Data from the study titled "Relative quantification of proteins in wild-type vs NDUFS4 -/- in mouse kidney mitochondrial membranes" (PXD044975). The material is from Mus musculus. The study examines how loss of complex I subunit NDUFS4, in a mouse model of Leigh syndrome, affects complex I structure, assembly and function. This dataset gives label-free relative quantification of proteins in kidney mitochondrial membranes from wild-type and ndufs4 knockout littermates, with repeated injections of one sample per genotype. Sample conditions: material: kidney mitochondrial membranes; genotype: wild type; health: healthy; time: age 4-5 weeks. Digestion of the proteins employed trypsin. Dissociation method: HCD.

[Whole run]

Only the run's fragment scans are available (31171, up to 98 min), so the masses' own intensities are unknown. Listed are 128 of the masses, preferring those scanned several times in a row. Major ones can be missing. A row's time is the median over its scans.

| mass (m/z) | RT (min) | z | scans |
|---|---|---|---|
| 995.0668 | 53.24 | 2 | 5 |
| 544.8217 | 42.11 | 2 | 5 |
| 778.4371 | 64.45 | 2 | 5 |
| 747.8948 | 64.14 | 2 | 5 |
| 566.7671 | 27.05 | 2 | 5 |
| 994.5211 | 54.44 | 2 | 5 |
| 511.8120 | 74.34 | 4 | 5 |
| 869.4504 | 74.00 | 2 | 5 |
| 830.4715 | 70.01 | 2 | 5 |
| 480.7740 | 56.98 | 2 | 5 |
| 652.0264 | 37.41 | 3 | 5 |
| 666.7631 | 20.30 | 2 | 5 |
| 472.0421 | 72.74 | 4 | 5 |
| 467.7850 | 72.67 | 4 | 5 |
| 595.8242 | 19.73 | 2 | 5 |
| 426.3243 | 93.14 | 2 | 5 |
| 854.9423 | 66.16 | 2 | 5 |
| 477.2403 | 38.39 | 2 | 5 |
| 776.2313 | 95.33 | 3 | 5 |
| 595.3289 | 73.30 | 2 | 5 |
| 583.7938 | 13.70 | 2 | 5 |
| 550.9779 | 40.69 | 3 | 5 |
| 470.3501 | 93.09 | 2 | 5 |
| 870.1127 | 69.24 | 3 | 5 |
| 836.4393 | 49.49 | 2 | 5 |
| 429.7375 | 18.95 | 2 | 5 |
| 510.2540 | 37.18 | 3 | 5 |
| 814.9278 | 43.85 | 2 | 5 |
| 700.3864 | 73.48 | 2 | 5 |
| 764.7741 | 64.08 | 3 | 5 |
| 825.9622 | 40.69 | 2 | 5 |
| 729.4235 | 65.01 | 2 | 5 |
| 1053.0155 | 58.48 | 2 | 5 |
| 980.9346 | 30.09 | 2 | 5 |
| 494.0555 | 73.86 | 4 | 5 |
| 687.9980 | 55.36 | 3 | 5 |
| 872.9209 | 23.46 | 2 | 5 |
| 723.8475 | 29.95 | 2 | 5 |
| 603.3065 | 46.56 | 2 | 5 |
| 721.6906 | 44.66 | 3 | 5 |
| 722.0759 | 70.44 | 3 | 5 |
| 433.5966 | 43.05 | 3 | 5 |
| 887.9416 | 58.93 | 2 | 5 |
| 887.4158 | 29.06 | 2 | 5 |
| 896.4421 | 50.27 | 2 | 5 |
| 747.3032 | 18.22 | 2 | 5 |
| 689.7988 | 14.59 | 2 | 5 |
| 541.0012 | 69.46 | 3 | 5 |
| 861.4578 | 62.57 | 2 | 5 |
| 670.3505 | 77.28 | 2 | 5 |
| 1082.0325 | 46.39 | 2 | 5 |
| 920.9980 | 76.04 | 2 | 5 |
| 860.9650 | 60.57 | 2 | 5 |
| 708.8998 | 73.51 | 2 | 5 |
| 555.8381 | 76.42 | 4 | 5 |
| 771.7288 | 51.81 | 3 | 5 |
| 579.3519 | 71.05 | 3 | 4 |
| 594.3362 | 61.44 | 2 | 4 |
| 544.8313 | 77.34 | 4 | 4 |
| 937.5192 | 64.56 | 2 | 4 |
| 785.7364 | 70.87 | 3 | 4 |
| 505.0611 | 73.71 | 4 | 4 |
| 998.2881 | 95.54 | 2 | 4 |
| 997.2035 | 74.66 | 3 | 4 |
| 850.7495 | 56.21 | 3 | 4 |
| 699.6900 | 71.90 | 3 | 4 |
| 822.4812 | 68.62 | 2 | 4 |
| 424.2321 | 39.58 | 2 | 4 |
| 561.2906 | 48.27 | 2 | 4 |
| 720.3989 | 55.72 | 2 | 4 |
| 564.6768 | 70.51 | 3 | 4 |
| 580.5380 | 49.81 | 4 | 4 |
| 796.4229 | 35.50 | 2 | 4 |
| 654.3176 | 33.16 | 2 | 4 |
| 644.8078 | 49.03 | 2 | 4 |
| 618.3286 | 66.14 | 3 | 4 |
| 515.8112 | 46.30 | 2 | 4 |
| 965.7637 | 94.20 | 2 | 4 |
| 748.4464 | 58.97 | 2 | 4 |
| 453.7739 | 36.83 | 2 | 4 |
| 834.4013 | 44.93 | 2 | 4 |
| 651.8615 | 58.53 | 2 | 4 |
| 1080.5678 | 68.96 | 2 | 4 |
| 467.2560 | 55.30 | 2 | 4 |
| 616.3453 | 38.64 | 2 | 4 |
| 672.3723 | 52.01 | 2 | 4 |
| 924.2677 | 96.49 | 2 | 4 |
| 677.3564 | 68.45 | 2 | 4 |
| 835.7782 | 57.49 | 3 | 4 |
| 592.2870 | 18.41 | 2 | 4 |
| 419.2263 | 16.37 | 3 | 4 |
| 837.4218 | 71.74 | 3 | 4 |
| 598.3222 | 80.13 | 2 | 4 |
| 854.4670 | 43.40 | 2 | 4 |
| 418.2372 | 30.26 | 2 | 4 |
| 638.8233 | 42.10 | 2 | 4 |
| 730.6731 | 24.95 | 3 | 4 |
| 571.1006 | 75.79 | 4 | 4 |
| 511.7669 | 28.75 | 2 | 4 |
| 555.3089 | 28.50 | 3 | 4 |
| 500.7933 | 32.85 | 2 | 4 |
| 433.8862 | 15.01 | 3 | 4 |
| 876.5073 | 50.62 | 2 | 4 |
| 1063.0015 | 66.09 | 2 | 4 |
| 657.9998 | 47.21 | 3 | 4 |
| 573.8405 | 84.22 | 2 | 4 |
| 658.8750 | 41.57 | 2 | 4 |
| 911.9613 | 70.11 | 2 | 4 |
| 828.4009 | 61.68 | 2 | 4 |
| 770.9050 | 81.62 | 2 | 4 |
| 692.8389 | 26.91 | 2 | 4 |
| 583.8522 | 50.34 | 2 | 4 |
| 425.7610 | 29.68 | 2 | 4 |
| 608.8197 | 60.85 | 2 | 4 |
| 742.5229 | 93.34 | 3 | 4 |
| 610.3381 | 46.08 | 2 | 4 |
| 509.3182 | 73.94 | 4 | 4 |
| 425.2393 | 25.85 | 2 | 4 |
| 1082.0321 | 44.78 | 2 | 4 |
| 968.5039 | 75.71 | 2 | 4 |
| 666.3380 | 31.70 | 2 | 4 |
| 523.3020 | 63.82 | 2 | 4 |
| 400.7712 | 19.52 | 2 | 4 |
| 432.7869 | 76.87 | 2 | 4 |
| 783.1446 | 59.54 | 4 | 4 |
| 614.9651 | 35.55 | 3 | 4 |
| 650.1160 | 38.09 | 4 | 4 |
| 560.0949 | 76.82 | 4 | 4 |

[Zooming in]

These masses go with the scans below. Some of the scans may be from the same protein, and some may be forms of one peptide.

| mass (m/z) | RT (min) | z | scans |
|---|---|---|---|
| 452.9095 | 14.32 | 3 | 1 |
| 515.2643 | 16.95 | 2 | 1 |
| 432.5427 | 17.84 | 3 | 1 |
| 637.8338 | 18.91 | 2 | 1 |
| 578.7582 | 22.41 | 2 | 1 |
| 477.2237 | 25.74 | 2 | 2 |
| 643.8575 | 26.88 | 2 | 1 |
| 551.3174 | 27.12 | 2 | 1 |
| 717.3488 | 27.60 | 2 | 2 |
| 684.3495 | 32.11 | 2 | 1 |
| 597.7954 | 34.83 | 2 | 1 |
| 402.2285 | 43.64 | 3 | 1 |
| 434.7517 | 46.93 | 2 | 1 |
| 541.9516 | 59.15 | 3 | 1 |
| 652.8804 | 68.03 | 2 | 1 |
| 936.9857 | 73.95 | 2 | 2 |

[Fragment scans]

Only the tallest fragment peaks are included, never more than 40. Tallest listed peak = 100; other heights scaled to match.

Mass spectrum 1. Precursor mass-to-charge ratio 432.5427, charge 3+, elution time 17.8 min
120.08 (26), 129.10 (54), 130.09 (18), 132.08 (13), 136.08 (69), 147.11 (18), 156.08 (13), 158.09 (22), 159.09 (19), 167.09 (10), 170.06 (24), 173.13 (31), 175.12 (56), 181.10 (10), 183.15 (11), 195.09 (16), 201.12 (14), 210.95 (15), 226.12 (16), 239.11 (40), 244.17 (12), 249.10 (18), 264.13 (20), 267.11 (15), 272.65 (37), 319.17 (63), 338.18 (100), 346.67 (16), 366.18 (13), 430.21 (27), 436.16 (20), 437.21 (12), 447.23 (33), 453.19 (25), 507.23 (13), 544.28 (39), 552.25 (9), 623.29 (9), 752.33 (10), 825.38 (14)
Fragment ions:
158.09 → y1-17
159.09 → imm W
175.12 → y1
264.13 → y5-17(2+)
272.65 → y5(2+)
319.17 → y3
366.18 → int EHV
430.21 → y4-17
437.21 → int EHVA
447.23 → y4
453.19 → b3
544.28 → y5
552.25 → b4
623.29 → b5
752.33 → b6
Peptide: WEHVAEPQGSR - 99%
Protein: Thiol S-methyltransferase TMT1B (Tmt1b, Q9DD20)

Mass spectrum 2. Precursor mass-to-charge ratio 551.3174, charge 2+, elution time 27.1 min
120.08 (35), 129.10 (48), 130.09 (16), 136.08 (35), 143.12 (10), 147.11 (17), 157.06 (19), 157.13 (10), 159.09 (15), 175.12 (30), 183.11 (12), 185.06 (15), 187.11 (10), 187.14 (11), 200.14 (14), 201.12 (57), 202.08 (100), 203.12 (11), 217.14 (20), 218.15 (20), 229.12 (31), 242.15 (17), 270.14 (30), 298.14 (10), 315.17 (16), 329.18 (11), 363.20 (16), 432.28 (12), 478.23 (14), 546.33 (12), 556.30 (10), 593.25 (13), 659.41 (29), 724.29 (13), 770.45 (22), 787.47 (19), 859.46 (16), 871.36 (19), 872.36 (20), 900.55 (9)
Fragment ions:
129.10 → y1-18
130.09 → y1-17
147.11 → y1
185.06 → b2-17
200.14 → y2-18
201.12 → y2-17
202.08 → b2
218.15 → y2
242.15 → int IQ
298.14 → b3-17
315.17 → b3
329.18 → int LNT
432.28 → y4
546.33 → y5
659.41 → y6
770.45 → y7-17
787.47 → y7
900.55 → y8
Peptide: SNIQLNTIAK - 99%
Protein: Short/branched chain specific acyl-CoA dehydrogenase, mitochondrial (Acadsb, Q9DBL1)

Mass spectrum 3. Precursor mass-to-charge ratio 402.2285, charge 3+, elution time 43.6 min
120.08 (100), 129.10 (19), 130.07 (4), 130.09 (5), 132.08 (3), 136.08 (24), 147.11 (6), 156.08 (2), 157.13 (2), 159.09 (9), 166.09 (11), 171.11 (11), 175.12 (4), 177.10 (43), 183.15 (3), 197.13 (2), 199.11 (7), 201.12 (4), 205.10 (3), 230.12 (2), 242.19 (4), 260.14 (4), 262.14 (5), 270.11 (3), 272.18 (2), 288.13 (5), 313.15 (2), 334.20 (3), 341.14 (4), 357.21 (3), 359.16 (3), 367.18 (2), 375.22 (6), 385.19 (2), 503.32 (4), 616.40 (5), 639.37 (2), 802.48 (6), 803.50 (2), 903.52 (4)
Fragment ions:
120.08 → imm F
129.10 → y1-18
130.09 → y1-17
147.11 → y1
159.09 → imm W
171.11 → int PT-28
177.10 → a2
199.11 → int PT
205.10 → b2
242.19 → int LK
260.14 → int TW-28
262.14 → y2
288.13 → int TW
334.20 → y8(3+)
357.21 → y3-18
375.22 → y3
385.19 → b4-18
503.32 → y4
616.40 → y5
802.48 → y6
903.52 → y7
Peptide: GFPTWLKLDK - 99%
Protein: Ezrin (Ezr, P26040)

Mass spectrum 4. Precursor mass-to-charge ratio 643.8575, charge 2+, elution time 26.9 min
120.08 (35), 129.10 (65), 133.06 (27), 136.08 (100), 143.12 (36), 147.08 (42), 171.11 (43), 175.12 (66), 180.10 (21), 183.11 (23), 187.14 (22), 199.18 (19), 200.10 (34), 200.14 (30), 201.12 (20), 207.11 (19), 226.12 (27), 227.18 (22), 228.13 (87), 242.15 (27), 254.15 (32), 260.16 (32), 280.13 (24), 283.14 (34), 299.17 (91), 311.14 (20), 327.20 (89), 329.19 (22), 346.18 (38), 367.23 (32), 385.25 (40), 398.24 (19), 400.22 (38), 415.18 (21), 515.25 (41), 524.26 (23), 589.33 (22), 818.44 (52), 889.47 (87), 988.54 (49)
Fragment ions:
143.12 → a2
171.11 → b2
175.12 → y1
299.17 → b3
329.19 → y3-18
398.24 → b4
400.22 → int QVAT
589.33 → y5
818.44 → y7
889.47 → y8
988.54 → y9
Peptide: VAQVATQLEATR - 99%
Protein: Short/branched chain specific acyl-CoA dehydrogenase, mitochondrial (Acadsb, Q9DBL1)

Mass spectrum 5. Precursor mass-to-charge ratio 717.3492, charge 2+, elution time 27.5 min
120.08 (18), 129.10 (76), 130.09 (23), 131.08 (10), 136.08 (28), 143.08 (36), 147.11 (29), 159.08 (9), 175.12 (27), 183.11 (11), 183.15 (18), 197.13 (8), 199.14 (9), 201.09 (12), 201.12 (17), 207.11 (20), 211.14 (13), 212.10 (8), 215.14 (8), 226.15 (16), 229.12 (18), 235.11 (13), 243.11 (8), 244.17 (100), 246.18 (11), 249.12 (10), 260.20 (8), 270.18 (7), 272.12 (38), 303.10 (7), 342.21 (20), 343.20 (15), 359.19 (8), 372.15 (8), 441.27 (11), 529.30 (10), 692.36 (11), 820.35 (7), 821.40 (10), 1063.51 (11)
Fragment ions:
129.10 → y1-18
130.09 → y1-17
136.08 → imm Y
143.08 → b2
147.11 → y1
201.09 → int AE
201.12 → int EV-28
226.15 → y2-18
229.12 → int EV
243.11 → int NQ
244.17 → y2
272.12 → b3
359.19 → y3
372.15 → int NQE
529.30 → y5
692.36 → y6
821.40 → y7
1063.51 → y9
Peptide: AAEVNQEYGLDPK - 99%
Protein: Fumarate hydratase, mitochondrial (Fh, P97807)

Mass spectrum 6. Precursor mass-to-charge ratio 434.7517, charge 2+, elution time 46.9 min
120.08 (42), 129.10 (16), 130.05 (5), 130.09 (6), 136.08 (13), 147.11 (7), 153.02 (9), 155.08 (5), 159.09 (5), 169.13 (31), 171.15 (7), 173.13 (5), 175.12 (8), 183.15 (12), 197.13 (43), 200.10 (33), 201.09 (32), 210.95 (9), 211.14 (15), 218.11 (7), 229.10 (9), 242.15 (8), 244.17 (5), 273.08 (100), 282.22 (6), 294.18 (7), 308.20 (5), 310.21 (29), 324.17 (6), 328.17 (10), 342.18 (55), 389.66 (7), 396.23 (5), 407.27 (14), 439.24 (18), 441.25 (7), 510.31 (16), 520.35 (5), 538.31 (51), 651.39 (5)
Fragment ions:
200.10 → y2-18
201.09 → y2-17
218.11 → y2
229.10 → b2
308.20 → int PIP
310.21 → int IPV
324.17 → b3-18
342.18 → b3
407.27 → int PIPV
439.24 → b4
510.31 → a5
520.35 → int PIPVI
538.31 → b5
651.39 → b6
Peptide: MPIPVIQA - 95%
Protein: Fumarate hydratase, mitochondrial (Fh, P97807)

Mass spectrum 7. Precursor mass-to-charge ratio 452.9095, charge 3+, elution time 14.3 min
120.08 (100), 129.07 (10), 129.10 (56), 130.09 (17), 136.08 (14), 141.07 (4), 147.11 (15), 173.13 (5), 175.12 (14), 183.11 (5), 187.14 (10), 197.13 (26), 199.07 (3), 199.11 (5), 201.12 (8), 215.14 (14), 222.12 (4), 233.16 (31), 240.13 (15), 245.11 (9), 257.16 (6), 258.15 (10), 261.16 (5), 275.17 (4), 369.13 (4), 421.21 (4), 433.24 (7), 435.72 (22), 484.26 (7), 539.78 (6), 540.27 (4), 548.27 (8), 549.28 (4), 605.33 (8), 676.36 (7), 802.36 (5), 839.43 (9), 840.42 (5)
Fragment ions:
120.08 → imm F
129.10 → y1-18
130.09 → y1-17
136.08 → imm Y
147.11 → y1
233.16 → a2
257.16 → y2-18
258.15 → y2-17
261.16 → b2
275.17 → y2
421.21 → int EKY
433.24 → y4
484.26 → y8(2+)
539.78 → y9-18(2+)
540.27 → y9-17(2+)
548.27 → y5
605.33 → y10(2+)
676.36 → y6
839.43 → y7
Peptide: FLEKYKDSAQK - 99%
Protein: Sodium/potassium-transporting ATPase subunit beta-1 (Atp1b1, P14094)

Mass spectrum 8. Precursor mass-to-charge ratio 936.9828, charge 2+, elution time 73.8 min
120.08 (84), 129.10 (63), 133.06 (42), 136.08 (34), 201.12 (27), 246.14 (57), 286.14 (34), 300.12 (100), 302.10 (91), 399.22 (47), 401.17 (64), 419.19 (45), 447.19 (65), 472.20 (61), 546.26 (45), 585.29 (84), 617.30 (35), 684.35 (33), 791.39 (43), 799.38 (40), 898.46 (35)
Fragment ions:
120.08 → imm F
133.06 → y1
246.14 → y2
286.14 → int DAV
300.12 → int PSD
302.10 → b3
399.22 → int ALVD
401.17 → b4
447.19 → int PSDF
472.20 → b5
546.26 → int PSDFV
585.29 → b6
684.35 → b7
791.39 → y7
799.38 → b8
898.46 → b9
Peptide: DDAVALVDVIAPSDFVLN - 99%
Protein: Peroxisomal acyl-coenzyme A oxidase 3 (Acox3, Q9EPL9)

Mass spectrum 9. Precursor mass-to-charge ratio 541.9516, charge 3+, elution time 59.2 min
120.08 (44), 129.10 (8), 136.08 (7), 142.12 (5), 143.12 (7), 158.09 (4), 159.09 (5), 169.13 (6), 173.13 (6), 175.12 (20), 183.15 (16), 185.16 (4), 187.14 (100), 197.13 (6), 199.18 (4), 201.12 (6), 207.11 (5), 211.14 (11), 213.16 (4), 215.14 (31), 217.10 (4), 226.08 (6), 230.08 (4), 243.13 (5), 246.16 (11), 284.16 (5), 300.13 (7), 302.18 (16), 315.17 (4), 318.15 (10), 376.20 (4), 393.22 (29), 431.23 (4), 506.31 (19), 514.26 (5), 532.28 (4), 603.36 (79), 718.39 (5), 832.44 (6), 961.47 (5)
Fragment ions:
120.08 → imm F
158.09 → y1-17
175.12 → y1
183.15 → int PL-28
187.14 → a2
197.13 → b2-18
211.14 → int PL
215.14 → b2
230.08 → int ND
243.13 → int LE
246.16 → y2
302.18 → y5(2+)
376.20 → y3-17
393.22 → y3
431.23 → b4-18
506.31 → y4
532.28 → b5-18
603.36 → y5
718.39 → y6
832.44 → y7
961.47 → y8
Peptide: TIFSTLENDPLFAR - 99%
Protein: Peroxisomal acyl-coenzyme A oxidase 3 (Acox3, Q9EPL9)

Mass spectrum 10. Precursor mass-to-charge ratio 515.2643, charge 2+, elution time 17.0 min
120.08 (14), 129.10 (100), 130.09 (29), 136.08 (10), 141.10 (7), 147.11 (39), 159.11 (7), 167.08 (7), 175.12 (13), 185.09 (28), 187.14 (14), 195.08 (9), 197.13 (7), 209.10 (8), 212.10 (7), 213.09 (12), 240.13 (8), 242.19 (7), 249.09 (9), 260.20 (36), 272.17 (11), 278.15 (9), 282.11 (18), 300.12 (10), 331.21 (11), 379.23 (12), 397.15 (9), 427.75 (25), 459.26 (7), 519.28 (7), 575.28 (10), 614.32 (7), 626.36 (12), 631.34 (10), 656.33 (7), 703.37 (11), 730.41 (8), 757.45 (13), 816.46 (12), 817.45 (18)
Fragment ions:
129.10 → y1-18
130.09 → y1-17
147.11 → y1
185.09 → a2
195.08 → b2-18
213.09 → b2
242.19 → y2-18
260.20 → y2
282.11 → b3-18
300.12 → b3
614.32 → y5-17
631.34 → y5
730.41 → y6
817.45 → y7
Peptide: DPSVQQDIK - 99%
Protein: Endoplasmic reticulum chaperone BiP (Hspa5, P20029)

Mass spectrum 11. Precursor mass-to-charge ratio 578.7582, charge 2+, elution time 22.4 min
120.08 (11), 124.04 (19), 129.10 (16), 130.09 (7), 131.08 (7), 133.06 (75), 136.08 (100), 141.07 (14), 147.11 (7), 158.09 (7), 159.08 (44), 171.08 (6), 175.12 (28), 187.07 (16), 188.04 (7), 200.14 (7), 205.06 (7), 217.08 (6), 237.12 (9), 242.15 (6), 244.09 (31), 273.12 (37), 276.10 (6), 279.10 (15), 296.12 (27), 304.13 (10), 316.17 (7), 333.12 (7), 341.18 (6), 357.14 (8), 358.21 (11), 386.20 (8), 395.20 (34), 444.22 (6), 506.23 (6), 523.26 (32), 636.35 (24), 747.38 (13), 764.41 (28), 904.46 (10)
Fragment ions:
131.08 → a2
133.06 → y1
136.08 → imm Y
141.07 → b2-18
159.08 → b2
187.07 → int EG
217.08 → int SE
273.12 → b3
279.10 → y2-17
296.12 → y2
358.21 → a4
386.20 → b4
Peptide: TGNITSEGTYN - 99%
Protein: Peroxisomal acyl-coenzyme A oxidase 3 (Acox3, Q9EPL9)

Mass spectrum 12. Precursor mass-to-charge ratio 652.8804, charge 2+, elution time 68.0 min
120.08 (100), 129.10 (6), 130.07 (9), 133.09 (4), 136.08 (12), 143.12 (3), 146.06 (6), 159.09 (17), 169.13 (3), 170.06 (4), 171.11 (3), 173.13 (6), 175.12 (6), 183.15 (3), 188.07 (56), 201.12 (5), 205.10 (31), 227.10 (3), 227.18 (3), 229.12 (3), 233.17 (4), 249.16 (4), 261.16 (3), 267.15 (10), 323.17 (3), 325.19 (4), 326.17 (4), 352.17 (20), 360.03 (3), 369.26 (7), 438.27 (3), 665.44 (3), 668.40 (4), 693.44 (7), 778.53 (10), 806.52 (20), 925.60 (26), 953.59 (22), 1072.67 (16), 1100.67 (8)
Fragment ions:
120.08 → imm F
143.12 → int GL-28
159.09 → imm W
171.11 → int GL
205.10 → y1
227.18 → int LL
233.17 → int LF-28
261.16 → int LF
325.19 → int PGGL
352.17 → y2
369.26 → b3
438.27 → int PGGLL
665.44 → a7
693.44 → b7
778.53 → a8
806.52 → b8
925.60 → a9
953.59 → b9
1072.67 → a10
1100.67 → b10
Peptide: VLRPGGLLFFW - 99%
Protein: Thiol S-methyltransferase TMT1B (Tmt1b, Q9DD20)

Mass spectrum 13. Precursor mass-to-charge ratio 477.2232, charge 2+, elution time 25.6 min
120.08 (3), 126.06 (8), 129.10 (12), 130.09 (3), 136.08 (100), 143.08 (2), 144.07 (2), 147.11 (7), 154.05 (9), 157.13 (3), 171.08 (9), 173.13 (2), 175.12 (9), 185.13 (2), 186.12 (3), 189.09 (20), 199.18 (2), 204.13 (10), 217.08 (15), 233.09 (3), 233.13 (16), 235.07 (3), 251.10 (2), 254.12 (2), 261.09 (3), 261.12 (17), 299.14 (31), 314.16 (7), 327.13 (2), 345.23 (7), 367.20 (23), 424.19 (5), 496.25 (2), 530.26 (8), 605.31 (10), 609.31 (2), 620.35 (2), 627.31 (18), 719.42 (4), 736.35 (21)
Fragment ions:
129.10 → y1-18
130.09 → y1-17
136.08 → imm Y
147.11 → y1
186.12 → y2-18
204.13 → y2
233.13 → int YP-28
261.12 → int YP
299.14 → a2
314.16 → y5(2+)
327.13 → b2
367.20 → y3
424.19 → b3
530.26 → y4
627.31 → y5
Peptide: YYPYYGK - 99%
Protein: Sodium/potassium-transporting ATPase subunit beta-1 (Atp1b1, P14094) (or a close relative)

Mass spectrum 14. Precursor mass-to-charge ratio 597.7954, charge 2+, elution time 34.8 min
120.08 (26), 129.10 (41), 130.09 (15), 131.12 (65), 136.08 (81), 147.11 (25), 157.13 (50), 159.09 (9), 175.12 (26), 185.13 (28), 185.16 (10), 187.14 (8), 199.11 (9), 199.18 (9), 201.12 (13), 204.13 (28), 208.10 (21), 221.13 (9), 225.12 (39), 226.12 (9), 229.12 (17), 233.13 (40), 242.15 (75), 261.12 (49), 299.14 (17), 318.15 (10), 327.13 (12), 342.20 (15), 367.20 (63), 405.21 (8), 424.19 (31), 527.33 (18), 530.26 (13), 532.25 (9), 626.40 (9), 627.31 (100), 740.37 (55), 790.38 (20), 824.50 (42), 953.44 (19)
Compared with scan 13, this peptide measures about 241.14 Da heavier. Recurring here: scan 13's y1, y2, y3, y4 and y5.
Fragment ions:
129.10 → y1-18
130.09 → y1-17
136.08 → imm Y
147.11 → y1
204.13 → y2
225.12 → b2-17
233.13 → int YP-28
242.15 → b2
261.12 → int YP
299.14 → int YY-28
327.13 → int YY
367.20 → y3
405.21 → b3
424.19 → int YYP
530.26 → y4
627.31 → y5
790.38 → y6
953.44 → y7
Peptide: LQYYPYYGK - 99%
Protein: Sodium/potassium-transporting ATPase subunit beta-1 (Atp1b1, P14094)

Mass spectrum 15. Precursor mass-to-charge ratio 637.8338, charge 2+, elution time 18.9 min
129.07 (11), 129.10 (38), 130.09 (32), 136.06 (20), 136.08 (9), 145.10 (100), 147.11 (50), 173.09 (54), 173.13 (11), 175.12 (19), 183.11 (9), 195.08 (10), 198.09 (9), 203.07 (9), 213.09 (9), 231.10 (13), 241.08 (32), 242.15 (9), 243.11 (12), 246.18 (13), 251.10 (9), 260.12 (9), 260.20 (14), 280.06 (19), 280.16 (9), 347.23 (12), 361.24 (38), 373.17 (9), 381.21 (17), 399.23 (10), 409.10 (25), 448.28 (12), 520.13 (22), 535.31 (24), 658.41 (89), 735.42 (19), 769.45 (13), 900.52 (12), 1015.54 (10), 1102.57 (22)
Fragment ions:
129.10 → y1-18
130.09 → y1-17
145.10 → a2
147.11 → y1
173.09 → b2
203.07 → int SD
243.11 → int NQ
260.12 → b3
260.20 → y2
361.24 → y3
399.23 → int PTVT
658.41 → y6
769.45 → y7-17
900.52 → y8
1015.54 → y9
1102.57 → y10
Peptide: TASDNQPTVTIK - 99%
Protein: Endoplasmic reticulum chaperone BiP (Hspa5, P20029)

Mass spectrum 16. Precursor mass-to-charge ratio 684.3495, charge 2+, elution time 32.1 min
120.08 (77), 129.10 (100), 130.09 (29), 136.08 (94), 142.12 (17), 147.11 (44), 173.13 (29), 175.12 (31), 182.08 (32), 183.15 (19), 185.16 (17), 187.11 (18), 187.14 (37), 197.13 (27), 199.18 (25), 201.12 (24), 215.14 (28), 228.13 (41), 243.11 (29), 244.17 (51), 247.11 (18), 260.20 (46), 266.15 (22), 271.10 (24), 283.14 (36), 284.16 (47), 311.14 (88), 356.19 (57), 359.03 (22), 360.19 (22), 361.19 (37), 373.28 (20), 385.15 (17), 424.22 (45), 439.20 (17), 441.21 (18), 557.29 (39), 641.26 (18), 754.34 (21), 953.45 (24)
Fragment ions:
187.14 → a2
197.13 → b2-18
215.14 → b2
271.10 → y2
284.16 → b3-18
385.15 → y3
641.26 → y6
754.34 → y7
953.45 → y9
Peptide: ITSLAQLNAANHD - 99%
Protein: Glutamine amidotransferase-like class 1 domain-containing protein 3, mitochondrial (Gatd3, Q9D172)

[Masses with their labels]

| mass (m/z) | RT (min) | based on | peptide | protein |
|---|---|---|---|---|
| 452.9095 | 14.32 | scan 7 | FLEKYKDSAQK | Atp1b1 |
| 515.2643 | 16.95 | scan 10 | DPSVQQDIK | Hspa5 |
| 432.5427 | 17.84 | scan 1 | WEHVAEPQGSR | Tmt1b |
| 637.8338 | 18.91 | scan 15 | TASDNQPTVTIK | Hspa5 |
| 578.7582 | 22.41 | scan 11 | TGNITSEGTYN | Acox3 |
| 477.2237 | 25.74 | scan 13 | YYPYYGK | Atp1b1 (or a close relative) |
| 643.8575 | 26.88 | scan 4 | VAQVATQLEATR | Acadsb |
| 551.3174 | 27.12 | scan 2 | SNIQLNTIAK | Acadsb |
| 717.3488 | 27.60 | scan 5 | AAEVNQEYGLDPK | Fh |
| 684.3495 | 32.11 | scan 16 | ITSLAQLNAANHD | Gatd3 |
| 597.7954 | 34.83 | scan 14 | LQYYPYYGK | Atp1b1 |
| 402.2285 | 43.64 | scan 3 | GFPTWLKLDK | Ezr |
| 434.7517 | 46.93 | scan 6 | MPIPVIQA | Fh |
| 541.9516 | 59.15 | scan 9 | TIFSTLENDPLFAR | Acox3 |
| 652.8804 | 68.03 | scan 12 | VLRPGGLLFFW | Tmt1b |
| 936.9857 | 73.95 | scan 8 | DDAVALVDVIAPSDFVLN | Acox3 |

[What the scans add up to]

- Scans 1 and 12: 2 peptides of Thiol S-methyltransferase TMT1B (Tmt1b, Q9DD20). These scans cover residues 163-183 of its 244 residues.
- Scans 2 and 4: 2 peptides of Short/branched chain specific acyl-CoA dehydrogenase, mitochondrial (Acadsb, Q9DBL1). These scans cover residues 336-347 and 417-426 of its 432 residues.
- Scans 5 and 6: 2 peptides of Fumarate hydratase, mitochondrial (Fh, P97807). These scans cover residues 85-92 and 100-112 of its 507 residues.
- Scans 7, 13 and 14: 3 peptides of Sodium/potassium-transporting ATPase subunit beta-1 (Atp1b1, P14094). These scans cover residues 108-118 and 241-249 of its 304 residues. 1 of the peptides could also come from a close relative.
- Scans 8, 9 and 11: 3 peptides of Peroxisomal acyl-coenzyme A oxidase 3 (Acox3, Q9EPL9). These scans cover residues 50-63, 277-287 and 635-652 of its 700 residues.
- Scans 10 and 15: 2 peptides of Endoplasmic reticulum chaperone BiP (Hspa5, P20029). These scans cover residues 106-114 and 454-465 of its 655 residues.